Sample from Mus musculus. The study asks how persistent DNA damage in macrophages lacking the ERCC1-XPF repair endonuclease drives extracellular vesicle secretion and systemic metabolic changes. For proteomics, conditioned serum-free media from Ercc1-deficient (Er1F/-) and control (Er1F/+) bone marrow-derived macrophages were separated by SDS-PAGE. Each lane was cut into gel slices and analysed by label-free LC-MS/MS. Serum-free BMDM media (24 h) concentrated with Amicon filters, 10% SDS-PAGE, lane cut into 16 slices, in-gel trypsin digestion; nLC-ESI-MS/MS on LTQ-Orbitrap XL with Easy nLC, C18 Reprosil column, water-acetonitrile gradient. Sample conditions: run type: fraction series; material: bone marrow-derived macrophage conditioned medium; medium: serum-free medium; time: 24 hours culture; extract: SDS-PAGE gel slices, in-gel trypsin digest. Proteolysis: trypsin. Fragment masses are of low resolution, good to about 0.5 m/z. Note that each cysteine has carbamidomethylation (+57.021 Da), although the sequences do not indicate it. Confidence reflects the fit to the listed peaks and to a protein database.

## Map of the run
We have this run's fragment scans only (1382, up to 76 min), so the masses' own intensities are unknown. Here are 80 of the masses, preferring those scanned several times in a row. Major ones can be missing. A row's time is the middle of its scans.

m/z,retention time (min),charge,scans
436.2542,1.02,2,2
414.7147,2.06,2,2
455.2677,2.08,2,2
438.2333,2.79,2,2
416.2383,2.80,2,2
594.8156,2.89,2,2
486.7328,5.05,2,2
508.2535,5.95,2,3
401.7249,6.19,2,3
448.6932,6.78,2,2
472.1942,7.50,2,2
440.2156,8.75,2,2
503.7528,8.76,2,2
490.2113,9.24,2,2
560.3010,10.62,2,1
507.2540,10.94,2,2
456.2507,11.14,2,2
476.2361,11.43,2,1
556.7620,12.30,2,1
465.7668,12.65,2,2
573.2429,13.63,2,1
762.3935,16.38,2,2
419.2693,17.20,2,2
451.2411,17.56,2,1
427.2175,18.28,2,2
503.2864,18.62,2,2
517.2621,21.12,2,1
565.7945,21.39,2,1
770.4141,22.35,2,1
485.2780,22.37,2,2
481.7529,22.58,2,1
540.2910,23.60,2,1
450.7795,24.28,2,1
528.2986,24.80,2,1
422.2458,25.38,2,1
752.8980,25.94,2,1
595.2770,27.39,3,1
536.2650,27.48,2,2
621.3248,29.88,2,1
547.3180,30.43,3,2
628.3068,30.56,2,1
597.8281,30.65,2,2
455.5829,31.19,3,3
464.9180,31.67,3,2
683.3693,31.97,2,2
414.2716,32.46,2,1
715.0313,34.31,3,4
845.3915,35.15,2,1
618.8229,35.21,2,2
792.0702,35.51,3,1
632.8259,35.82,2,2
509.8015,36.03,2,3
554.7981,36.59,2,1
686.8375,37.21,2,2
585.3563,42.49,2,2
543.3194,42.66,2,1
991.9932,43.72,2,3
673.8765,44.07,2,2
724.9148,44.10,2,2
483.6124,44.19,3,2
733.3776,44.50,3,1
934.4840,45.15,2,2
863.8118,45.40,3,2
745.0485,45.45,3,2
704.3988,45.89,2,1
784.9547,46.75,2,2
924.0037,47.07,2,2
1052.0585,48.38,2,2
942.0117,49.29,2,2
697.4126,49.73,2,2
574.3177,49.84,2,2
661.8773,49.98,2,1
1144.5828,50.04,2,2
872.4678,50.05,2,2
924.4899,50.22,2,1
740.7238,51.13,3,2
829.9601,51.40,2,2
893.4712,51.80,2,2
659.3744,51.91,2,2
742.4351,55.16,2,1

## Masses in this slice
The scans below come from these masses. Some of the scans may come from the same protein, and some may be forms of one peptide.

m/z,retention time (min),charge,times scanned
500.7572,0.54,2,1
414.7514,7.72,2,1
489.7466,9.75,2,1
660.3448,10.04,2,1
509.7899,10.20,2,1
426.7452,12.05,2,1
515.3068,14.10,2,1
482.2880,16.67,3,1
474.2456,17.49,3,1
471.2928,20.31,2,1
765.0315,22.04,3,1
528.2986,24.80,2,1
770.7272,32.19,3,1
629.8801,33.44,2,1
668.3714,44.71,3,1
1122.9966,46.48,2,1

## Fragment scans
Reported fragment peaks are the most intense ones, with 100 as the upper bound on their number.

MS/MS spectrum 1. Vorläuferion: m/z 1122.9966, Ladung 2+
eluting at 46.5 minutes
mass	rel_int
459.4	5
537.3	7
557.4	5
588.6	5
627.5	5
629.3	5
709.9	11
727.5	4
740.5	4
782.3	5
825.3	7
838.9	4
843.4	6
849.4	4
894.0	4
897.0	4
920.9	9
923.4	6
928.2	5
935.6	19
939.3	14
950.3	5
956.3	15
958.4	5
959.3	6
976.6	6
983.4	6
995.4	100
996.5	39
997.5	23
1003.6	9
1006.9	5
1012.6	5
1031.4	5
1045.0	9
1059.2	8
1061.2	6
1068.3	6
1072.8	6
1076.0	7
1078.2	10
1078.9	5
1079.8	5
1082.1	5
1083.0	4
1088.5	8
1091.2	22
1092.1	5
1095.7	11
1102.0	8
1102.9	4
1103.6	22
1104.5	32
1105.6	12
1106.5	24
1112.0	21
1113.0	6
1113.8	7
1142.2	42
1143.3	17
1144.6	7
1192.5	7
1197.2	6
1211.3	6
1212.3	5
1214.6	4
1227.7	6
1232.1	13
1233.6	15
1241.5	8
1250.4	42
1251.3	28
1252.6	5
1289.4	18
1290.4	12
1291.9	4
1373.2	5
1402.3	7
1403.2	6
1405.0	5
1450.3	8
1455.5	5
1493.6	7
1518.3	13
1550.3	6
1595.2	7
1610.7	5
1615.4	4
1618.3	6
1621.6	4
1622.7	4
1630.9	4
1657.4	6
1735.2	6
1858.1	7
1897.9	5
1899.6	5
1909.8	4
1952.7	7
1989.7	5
Best hit: M[+15.9949]SNYDTDLFM[+15.9949]PYFEAIQK
Chance of being right: 90%
Alternatives: none
From: Alanine--tRNA ligase, cytoplasmic (Aars1, Q8BGQ7)
Peak labels:
459.4: y4
709.9: b6-H2O
825.3: b7-H2O
843.4: b7
928.2: a8
939.3: b8-NH3
956.3: b8
995.4: y8
996.5: y8 M+1
1103.6: b9
1142.2: y9
1143.3: y9 M+1
1250.4: b10
1251.3: b10 M+1
1289.4: y10
1290.4: y10 M+1
1952.7: b16-H2O

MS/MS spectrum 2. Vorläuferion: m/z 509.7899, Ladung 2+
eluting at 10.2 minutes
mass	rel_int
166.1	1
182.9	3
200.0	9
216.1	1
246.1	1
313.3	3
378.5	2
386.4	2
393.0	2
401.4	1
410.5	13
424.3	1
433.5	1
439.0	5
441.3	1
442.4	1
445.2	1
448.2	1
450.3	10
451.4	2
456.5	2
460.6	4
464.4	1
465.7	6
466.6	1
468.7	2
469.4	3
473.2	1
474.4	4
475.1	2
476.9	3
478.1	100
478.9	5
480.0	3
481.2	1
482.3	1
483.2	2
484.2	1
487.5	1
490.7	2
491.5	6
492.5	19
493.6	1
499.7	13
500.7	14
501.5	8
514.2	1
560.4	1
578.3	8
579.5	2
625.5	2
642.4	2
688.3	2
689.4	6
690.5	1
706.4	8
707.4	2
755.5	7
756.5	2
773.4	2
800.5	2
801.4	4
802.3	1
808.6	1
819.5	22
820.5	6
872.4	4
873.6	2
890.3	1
Best hit: AQLQKGM[+15.9949]VK
Chance of being right: 99%
Alternatives: none
From: Clathrin heavy chain 1 (Cltc, Q68FD5)
Peak labels:
182.9: b2-NH3
200.0: b2
313.3: b3
410.5: y7^2
450.3: y4
451.4: y4 M+1
474.4: y8^2
500.7: precursor-H2O^2
578.3: y5
689.4: y6-NH3
690.5: y6-NH3 M+1
706.4: y6
707.4: y6 M+1
801.4: y7-H2O
802.3: y7-H2O M+1
819.5: y7
820.5: y7 M+1
872.4: b8
873.6: b8 M+1

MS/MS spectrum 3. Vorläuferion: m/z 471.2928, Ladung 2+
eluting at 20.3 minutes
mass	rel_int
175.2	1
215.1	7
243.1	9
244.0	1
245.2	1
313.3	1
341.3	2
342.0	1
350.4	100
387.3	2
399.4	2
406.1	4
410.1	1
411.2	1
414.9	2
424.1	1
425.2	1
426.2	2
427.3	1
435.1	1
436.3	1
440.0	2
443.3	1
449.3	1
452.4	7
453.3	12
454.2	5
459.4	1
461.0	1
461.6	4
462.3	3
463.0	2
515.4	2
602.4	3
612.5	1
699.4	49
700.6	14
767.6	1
Best hit: LEPSKLVR
Chance of being right: 99%
Alternatives: none
From: Macrophage colony-stimulating factor 1 receptor (Csf1r, P09581)
Peak labels:
215.1: a2
243.1: b2
341.3: y6-H2O^2
350.4: y6^2
387.3: y3
414.9: y7^2
462.3: precursor-H2O^2
515.4: y4
602.4: y5
699.4: y6

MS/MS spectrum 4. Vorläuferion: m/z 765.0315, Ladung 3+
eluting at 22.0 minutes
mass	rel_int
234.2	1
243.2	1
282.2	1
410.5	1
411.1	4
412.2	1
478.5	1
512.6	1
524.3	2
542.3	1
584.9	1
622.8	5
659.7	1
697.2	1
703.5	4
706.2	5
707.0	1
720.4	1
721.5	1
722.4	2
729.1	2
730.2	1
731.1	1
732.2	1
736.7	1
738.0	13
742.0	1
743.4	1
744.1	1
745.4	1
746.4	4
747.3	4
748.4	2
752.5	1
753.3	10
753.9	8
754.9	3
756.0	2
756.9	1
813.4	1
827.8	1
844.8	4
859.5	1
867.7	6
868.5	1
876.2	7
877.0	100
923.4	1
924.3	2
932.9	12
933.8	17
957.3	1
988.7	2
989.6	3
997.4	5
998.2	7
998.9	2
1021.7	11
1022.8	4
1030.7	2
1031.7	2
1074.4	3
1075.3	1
Best hit: LDSLGLCPVSCSM[+15.9949]EFIPHSK
Chance of being right: 55%
Alternatives: WKCLCHACRPRAQVCYK, 10%
Different peptides fit this precursor.
From: Translational activator of cytochrome c oxidase 1 (Taco1, Q8K0Z7), if the peptide is right
Peak labels for the leading candidate:
411.1: b4-H2O
412.2: b4-H2O M+1
932.9: y16^2
989.6: y17^2
1021.7: b18-H2O^2
1030.7: b18^2

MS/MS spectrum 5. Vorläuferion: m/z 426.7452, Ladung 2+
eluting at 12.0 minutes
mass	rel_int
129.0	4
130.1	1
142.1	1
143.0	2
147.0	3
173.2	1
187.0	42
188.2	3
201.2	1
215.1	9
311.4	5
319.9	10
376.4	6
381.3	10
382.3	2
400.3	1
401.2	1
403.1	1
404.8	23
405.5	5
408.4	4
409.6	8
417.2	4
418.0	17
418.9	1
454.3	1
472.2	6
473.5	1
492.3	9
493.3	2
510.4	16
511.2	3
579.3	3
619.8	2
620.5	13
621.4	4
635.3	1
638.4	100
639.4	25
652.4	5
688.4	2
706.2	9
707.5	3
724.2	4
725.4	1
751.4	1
Best hit: TIKEYAK
Chance of being right: 99%
Alternatives: none
From: Glycogen phosphorylase, liver form (Pygl, Q9ET01)
Peak labels:
129.0: y1-H2O
147.0: y1
187.0: a2
215.1: b2
319.9: y5^2
376.4: y6^2
381.3: y3
382.3: y3 M+1
418.0: precursor-H2O^2
472.2: b4
492.3: y4-H2O
493.3: y4-H2O M+1
510.4: y4
511.2: y4 M+1
638.4: y5
639.4: y5 M+1
688.4: b6-H2O
706.2: b6

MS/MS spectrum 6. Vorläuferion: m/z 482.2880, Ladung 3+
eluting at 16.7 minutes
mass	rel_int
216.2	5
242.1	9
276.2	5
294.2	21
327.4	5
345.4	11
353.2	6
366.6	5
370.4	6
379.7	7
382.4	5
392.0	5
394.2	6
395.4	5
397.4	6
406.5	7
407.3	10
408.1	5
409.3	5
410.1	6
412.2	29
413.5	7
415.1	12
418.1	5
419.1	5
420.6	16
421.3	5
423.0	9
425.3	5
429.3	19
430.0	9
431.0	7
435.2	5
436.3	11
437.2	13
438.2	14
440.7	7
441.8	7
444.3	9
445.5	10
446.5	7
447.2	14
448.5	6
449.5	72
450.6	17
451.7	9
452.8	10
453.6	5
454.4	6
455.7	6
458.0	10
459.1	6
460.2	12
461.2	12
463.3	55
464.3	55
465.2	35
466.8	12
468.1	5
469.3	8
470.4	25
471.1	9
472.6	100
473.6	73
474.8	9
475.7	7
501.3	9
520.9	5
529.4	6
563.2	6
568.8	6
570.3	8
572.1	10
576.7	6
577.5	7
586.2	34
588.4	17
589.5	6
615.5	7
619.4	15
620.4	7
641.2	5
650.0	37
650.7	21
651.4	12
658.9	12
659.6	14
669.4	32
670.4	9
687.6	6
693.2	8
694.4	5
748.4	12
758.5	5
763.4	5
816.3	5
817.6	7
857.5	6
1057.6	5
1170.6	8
Best hit: HIHLMPLSQIKK
Chance of being right: 45%
Alternatives: none
From: Protein ECT2 (Ect2, Q07139), if the peptide is right
Peak labels:
407.3: y7^2
472.6: y8^2
501.3: b4
586.2: b10^2
650.0: b11^2
1170.6: b10

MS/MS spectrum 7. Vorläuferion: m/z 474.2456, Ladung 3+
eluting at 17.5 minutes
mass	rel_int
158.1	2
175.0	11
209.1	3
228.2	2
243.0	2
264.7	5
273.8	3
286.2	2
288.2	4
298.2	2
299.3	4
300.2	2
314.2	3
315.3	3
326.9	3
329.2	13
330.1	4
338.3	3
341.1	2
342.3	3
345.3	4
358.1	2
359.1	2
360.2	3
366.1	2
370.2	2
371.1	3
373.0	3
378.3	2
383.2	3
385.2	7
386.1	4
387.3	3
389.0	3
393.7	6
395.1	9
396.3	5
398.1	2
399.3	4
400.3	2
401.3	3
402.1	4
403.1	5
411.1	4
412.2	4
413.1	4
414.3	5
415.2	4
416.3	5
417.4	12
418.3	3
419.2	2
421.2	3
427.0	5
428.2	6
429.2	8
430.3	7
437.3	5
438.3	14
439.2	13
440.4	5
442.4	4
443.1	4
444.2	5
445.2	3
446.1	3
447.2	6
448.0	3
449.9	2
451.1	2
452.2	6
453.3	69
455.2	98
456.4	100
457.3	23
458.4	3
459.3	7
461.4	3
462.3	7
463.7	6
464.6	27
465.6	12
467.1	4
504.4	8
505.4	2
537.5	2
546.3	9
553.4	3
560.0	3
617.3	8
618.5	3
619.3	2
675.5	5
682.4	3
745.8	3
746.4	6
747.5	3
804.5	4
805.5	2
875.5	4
Best hit: RM[+15.9949]SLIEEEGGKR
Chance of being right: 99%
Alternatives: none
From: Glycogen phosphorylase, liver form (Pygl, Q9ET01)
Peak labels:
175.0: y1
329.2: y6-H2O^2
360.2: y3
417.4: y4
418.3: y4 M+1
438.3: b7^2
546.3: y5
617.3: b5
618.5: b5 M+1
746.4: b6
747.5: b6 M+1

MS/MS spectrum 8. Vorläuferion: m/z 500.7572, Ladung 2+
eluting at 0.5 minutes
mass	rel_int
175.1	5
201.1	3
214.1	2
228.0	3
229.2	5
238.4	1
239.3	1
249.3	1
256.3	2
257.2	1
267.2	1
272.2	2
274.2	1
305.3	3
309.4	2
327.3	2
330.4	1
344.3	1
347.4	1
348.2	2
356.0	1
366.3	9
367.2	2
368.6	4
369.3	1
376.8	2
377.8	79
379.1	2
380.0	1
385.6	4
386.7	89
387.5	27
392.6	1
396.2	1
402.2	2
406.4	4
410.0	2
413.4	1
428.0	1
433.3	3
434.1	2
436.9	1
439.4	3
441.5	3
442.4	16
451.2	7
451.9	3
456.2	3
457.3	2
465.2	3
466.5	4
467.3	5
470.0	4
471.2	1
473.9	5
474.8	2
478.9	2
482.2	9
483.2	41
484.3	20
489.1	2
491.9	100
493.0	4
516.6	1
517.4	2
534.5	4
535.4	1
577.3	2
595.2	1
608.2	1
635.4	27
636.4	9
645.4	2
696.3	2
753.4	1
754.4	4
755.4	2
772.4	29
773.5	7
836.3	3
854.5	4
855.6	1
Best hit: VEHTQTGTK
Chance of being right: 99%
Alternatives: none
From: Glycogen phosphorylase, liver form (Pygl, Q9ET01)
Peak labels:
201.1: a2
229.2: b2
305.3: y3
348.2: b3-H2O
366.3: b3
367.2: b3 M+1
386.7: y7^2
406.4: y4
439.4: a4
442.4: y8-H2O^2
467.3: b4
491.9: precursor-H2O^2
534.5: y5
535.4: y5 M+1
635.4: y6
636.4: y6 M+1
754.4: y7-H2O
772.4: y7
773.5: y7 M+1
854.5: b8
855.6: b8 M+1

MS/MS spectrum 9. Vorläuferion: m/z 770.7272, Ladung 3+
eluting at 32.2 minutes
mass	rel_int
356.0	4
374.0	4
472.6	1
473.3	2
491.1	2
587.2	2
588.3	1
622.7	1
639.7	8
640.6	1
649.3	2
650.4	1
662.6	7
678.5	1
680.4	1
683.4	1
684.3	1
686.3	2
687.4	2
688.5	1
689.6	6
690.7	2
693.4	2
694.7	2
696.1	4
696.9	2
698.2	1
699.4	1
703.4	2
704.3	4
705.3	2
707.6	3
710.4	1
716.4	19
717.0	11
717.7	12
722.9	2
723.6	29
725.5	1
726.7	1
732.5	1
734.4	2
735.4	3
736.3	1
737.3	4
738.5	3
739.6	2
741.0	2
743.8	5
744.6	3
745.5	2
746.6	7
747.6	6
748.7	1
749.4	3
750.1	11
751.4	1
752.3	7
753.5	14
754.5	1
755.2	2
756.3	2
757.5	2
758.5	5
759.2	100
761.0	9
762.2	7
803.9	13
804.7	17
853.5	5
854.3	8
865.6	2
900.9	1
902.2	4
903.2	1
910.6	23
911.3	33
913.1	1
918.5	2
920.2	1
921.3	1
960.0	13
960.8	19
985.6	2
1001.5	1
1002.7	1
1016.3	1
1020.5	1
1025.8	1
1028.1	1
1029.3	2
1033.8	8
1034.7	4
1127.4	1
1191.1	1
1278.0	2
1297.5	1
Best hit: [+42.0106]-TTM[+15.9949]VNVDTLPEYEKSQIKR
Chance of being right: 90%
Alternatives: none
From: 1-phosphatidylinositol 4,5-bisphosphate phosphodiesterase gamma-2 (Plcg2, Q8CIH5)
Peak labels:
473.3: b4-H2O
491.1: b4
587.2: b5-H2O
588.3: b5-H2O M+1
686.3: b6-H2O
696.1: y11^2
704.3: b6
705.3: b6 M+1
746.6: y12^2
759.2: y6
803.9: y13^2
853.5: y14^2
910.6: y15^2
960.0: y16^2

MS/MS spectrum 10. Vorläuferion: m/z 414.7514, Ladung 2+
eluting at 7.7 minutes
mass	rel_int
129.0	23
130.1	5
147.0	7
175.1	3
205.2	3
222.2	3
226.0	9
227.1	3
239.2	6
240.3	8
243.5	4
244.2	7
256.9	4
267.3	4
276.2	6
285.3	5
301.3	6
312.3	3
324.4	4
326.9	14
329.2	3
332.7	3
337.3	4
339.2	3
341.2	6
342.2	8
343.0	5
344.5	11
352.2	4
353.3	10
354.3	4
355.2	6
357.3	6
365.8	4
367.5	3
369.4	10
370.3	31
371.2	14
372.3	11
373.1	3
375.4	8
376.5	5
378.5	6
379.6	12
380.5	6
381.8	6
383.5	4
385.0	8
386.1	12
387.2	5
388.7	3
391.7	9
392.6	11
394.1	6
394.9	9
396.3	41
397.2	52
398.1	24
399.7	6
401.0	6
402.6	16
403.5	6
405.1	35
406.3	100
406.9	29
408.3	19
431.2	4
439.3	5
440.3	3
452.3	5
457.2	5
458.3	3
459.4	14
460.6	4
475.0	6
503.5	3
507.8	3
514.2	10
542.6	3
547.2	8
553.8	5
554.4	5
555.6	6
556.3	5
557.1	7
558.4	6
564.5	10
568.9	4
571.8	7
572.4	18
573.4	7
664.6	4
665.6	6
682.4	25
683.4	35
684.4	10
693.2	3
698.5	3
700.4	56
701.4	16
Best hit: KQLSPQK
Chance of being right: 99%
Alternatives: none
From: Integrin beta-2 (Itgb2, P11835)
Peak labels:
239.2: b2-H2O
240.3: b2-NH3
353.3: b3-NH3
355.2: y3-NH3
370.3: b3
372.3: y3
373.1: y3 M+1
459.4: y4
460.6: y4 M+1
572.4: y5
573.4: y5 M+1
682.4: b6
683.4: y6-NH3
684.4: y6-NH3 M+1
700.4: y6
701.4: y6 M+1

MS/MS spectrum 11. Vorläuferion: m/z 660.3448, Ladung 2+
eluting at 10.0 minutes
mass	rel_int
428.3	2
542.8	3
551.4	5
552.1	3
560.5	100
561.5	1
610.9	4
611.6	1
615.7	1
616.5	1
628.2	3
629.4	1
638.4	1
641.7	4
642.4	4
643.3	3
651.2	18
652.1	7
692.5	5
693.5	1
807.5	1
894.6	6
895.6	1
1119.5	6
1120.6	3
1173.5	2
Best hit: VTPQSDGSSSKVK
Chance of being right: 99%
Alternatives: none
From: Heat shock 70 kDa protein 4 (Hspa4, Q61316)
Peak labels:
551.4: y11-H2O^2
560.5: y11^2
610.9: y12^2
628.2: b6
629.4: b6 M+1
651.2: precursor-H2O^2
692.5: y7
693.5: y7 M+1
894.6: y9
895.6: y9 M+1
1119.5: y11
1120.6: y11 M+1

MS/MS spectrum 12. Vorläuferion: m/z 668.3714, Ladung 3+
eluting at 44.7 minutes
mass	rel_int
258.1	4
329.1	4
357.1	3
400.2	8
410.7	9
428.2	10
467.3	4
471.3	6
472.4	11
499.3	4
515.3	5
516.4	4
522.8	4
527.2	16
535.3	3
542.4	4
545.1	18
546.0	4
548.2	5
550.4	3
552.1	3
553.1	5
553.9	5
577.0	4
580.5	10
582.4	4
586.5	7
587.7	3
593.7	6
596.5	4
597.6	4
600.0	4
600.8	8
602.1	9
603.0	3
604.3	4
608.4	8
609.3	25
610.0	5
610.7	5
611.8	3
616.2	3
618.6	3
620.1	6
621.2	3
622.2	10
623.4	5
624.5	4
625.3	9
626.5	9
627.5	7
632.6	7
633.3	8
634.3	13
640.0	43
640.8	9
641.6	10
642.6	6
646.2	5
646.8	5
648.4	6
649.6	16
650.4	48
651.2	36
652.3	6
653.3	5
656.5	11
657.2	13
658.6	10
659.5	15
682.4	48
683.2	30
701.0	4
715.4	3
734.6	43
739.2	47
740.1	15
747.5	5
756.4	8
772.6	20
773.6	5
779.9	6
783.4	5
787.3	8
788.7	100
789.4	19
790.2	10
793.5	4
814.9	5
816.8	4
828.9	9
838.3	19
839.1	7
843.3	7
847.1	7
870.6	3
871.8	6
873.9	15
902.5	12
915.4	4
Best hit: AGEAVVLFQM[+15.9949]PVSELLKR
Chance of being right: 99%
Alternatives: none
From: Beta-mannosidase (Manba, Q8K2I4)
Peak labels:
258.1: b3
329.1: b4
428.2: b5
527.2: b6
545.1: y9^2
580.5: b11^2
609.3: y10^2
658.6: y5
682.4: y11^2
739.2: y12^2
787.3: b8
788.7: y13^2
838.3: y14^2
873.9: y15^2

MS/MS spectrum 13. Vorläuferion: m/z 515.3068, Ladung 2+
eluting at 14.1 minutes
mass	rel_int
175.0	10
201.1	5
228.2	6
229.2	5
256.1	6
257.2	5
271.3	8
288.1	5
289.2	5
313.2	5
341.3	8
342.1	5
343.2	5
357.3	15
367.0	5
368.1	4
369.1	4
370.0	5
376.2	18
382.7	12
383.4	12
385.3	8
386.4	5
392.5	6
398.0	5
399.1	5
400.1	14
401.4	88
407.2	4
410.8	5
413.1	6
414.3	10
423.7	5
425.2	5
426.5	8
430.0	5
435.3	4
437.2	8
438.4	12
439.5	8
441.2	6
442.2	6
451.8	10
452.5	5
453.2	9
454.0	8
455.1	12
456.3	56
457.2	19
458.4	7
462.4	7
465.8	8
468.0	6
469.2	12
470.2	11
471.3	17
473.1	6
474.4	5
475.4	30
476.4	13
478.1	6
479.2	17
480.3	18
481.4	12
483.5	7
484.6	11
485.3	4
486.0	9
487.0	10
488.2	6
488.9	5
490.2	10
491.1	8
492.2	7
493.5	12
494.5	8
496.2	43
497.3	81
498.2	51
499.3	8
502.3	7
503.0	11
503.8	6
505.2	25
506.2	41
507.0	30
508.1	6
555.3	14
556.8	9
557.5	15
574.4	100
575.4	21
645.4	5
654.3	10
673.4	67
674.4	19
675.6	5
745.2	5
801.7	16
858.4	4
Best hit: VEKVVVSNR
Chance of being right: 99%
Alternatives: none
From: Heat shock protein HSP 90-alpha (Hsp90aa1, P07901)
Peak labels:
175.0: y1
271.3: y2-H2O
289.2: y2
357.3: b3
376.2: y3
401.4: y7^2
438.4: b4-H2O
456.3: b4
457.2: b4 M+1
465.8: y8^2
475.4: y4
476.4: y4 M+1
506.2: precursor-H2O^2
574.4: y5
575.4: y5 M+1
673.4: y6
674.4: y6 M+1
801.7: y7

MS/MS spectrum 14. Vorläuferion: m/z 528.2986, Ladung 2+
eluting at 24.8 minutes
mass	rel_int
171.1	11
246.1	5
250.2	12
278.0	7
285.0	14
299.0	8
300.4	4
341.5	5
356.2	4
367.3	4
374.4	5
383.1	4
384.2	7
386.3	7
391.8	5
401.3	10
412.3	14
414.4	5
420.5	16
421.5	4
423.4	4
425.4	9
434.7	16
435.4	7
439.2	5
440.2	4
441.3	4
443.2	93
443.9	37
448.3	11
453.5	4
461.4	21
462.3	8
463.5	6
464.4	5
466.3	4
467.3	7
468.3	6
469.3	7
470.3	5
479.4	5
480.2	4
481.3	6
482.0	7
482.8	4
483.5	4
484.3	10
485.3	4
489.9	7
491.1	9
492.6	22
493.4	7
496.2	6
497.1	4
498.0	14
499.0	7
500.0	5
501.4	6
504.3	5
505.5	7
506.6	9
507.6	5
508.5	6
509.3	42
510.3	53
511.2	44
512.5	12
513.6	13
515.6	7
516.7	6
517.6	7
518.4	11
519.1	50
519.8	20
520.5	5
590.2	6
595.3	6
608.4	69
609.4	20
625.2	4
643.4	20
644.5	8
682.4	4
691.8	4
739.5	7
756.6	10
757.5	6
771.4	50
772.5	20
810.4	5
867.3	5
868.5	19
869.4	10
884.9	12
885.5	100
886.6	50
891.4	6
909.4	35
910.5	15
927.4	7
Best hit: AVNYFSKVK
Chance of being right: 99%
Alternatives: none
From: Clathrin heavy chain 1 (Cltc, Q68FD5)
Peak labels:
171.1: b2
246.1: y2
285.0: b3
356.2: y3-H2O
443.2: y7^2
448.3: b4
461.4: y4
462.3: y4 M+1
519.1: precursor-H2O^2
595.3: b5
608.4: y5
609.4: y5 M+1
682.4: b6
771.4: y6
772.5: y6 M+1
810.4: b7
885.5: y7
886.6: y7 M+1
891.4: b8-H2O
909.4: b8
910.5: b8 M+1

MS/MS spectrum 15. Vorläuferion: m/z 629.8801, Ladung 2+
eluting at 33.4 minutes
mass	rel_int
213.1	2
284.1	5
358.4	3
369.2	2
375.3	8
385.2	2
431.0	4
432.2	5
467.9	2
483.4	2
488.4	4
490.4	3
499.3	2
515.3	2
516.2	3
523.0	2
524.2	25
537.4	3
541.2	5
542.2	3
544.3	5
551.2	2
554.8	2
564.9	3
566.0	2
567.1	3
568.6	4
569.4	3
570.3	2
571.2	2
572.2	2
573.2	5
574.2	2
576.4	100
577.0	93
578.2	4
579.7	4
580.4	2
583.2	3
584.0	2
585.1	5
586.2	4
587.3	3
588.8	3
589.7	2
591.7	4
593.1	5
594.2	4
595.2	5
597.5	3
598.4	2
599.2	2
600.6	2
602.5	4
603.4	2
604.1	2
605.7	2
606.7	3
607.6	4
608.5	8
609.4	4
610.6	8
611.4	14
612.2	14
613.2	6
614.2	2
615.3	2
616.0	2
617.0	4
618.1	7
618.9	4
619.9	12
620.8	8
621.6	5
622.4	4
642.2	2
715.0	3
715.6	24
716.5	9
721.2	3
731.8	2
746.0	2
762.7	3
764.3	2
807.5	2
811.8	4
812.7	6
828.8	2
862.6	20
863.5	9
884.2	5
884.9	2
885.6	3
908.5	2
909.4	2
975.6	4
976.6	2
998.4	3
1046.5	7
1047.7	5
Best hit: IVALFPKDISR
Chance of being right: 99%
Alternatives: none
From: Glycogen phosphorylase, liver form (Pygl, Q9ET01)
Peak labels:
284.1: b3
369.2: a4
375.3: y3
524.2: y9^2
544.3: b5
715.6: y6
716.5: y6 M+1
862.6: y7
863.5: y7 M+1
975.6: y8
976.6: y8 M+1
1046.5: y9
1047.7: y9 M+1

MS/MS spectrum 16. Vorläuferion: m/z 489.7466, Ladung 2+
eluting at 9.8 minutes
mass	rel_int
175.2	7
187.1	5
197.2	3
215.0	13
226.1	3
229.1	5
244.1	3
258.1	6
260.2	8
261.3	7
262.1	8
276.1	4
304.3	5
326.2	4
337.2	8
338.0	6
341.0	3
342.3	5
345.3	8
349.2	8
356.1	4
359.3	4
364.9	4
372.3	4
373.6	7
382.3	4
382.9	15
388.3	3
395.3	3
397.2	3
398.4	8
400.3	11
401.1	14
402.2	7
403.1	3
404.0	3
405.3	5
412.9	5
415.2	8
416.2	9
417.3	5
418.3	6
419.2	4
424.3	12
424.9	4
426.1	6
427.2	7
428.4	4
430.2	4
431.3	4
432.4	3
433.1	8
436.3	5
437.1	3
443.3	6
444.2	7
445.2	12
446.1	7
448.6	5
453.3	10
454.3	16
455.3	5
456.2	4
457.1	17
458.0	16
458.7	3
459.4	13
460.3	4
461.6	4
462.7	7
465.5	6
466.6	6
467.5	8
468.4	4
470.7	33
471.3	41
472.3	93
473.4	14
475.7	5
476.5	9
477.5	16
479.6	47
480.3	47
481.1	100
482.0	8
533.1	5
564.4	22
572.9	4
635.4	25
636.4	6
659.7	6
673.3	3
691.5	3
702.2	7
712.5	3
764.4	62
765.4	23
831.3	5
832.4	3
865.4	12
Best hit: ITEASQSSR
Chance of being right: 99%
Alternatives: none
From: N-alpha-acetyltransferase 25, NatB auxiliary subunit (Naa25, Q8BWZ3)
Peak labels:
175.2: y1
197.2: b2-H2O
215.0: b2
262.1: y2
326.2: b3-H2O
349.2: y3
382.9: y7^2
397.2: b4-H2O
415.2: b4
477.5: y4
481.1: precursor-H2O^2
564.4: y5
635.4: y6
636.4: y6 M+1
764.4: y7
765.4: y7 M+1
865.4: y8

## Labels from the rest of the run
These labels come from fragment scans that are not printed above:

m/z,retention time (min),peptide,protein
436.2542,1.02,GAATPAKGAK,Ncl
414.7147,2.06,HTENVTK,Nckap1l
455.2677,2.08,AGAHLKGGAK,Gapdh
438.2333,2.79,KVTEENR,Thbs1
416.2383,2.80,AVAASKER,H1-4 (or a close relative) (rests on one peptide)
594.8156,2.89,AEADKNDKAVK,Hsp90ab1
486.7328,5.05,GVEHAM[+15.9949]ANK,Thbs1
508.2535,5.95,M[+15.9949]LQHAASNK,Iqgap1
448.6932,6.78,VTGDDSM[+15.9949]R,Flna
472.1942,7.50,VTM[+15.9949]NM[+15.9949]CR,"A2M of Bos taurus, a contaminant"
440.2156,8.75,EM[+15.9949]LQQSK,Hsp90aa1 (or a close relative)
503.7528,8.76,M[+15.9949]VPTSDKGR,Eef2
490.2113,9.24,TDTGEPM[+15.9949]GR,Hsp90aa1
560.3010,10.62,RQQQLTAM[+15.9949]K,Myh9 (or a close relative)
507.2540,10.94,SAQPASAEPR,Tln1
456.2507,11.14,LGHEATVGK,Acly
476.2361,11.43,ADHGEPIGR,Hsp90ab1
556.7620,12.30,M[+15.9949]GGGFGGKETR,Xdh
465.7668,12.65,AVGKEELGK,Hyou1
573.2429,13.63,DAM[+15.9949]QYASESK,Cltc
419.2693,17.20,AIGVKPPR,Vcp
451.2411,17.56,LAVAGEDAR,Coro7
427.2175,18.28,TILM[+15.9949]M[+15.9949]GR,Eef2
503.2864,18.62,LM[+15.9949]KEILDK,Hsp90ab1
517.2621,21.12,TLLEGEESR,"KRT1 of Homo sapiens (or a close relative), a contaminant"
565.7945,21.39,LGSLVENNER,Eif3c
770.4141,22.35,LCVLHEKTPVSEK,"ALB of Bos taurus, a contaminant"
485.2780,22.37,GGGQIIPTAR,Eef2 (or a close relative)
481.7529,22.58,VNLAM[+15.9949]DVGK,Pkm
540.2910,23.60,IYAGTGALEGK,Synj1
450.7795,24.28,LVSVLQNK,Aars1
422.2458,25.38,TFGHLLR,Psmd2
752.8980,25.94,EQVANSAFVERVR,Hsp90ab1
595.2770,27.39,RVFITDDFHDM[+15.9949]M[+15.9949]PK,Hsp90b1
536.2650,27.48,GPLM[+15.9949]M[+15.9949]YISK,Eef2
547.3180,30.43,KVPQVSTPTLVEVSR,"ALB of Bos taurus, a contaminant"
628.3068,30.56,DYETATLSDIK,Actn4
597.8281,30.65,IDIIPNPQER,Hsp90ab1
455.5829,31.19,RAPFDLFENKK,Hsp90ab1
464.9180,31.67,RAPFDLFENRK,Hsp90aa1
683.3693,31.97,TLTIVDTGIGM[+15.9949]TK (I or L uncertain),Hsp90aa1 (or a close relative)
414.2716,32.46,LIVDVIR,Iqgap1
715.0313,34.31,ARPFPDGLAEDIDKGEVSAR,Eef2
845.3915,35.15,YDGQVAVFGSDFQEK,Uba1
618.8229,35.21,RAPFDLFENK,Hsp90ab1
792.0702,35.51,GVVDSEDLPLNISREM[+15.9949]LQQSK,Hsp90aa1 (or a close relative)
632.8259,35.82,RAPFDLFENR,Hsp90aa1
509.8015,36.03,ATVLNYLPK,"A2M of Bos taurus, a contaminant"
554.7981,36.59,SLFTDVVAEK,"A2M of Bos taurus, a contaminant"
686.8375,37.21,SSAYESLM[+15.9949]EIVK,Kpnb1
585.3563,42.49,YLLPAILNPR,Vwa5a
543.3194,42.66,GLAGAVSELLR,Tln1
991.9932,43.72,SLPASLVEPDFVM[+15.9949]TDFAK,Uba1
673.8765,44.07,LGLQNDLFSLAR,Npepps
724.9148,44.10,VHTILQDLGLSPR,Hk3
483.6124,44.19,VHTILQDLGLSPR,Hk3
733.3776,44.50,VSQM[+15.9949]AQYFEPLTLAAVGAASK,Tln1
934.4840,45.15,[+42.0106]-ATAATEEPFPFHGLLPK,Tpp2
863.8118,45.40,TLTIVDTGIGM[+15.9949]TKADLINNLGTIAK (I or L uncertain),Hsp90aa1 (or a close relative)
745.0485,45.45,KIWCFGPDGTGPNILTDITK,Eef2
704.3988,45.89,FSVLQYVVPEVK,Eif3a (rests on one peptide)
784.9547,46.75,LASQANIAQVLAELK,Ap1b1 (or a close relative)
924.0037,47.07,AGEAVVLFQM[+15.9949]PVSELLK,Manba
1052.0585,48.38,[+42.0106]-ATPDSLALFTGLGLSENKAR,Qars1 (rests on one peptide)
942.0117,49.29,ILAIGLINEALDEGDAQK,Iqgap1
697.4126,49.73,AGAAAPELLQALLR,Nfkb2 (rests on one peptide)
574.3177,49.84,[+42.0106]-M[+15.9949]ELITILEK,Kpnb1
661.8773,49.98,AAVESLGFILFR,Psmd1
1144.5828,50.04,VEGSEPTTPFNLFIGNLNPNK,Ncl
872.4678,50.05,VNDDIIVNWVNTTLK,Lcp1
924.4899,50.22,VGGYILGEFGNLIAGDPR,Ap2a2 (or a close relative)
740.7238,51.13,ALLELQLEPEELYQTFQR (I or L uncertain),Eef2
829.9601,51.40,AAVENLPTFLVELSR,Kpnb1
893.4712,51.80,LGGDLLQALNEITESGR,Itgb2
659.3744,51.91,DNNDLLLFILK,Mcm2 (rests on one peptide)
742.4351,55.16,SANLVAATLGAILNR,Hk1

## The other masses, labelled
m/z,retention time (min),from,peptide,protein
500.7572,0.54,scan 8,VEHTQTGTK,Pygl
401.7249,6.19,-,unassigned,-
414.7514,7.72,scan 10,KQLSPQK,Itgb2
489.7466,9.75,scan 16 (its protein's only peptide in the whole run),ITEASQSSR,Naa25 (rests on one peptide)
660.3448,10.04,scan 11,VTPQSDGSSSKVK,Hspa4
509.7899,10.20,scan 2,AQLQKGM[+15.9949]VK,Cltc
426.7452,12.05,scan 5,TIKEYAK,Pygl
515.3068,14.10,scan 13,VEKVVVSNR,Hsp90aa1
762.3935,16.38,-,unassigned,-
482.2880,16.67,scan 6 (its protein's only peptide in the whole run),HIHLMPLSQIKK (only a guess),"Ect2, if the peptide is right (rests on one peptide)"
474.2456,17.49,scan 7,RM[+15.9949]SLIEEEGGKR,Pygl
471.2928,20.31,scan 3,LEPSKLVR,Csf1r
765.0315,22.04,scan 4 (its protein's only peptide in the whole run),LDSLGLCPVSCSM[+15.9949]EFIPHSK (uncertain),"Taco1, if the peptide is right (rests on one peptide)"
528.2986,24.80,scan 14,AVNYFSKVK,Cltc
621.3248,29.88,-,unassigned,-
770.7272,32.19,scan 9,[+42.0106]-TTM[+15.9949]VNVDTLPEYEKSQIKR,Plcg2
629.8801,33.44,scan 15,IVALFPKDISR,Pygl
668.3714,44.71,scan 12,AGEAVVLFQM[+15.9949]PVSELLKR,Manba
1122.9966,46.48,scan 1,M[+15.9949]SNYDTDLFM[+15.9949]PYFEAIQK,Aars1

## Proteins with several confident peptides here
- Scans 2 and 14: 2 peptides of Clathrin heavy chain 1 (Cltc, Q68FD5). These scans cover residues 1114-1122 and 1435-1443 of its 1675 residues.
- Scans 5, 7, 8 and 15: 4 peptides of Glycogen phosphorylase, liver form (Pygl, Q9ET01). These scans cover residues 207-215, 415-425, 428-439 and 817-823 of its 850 residues.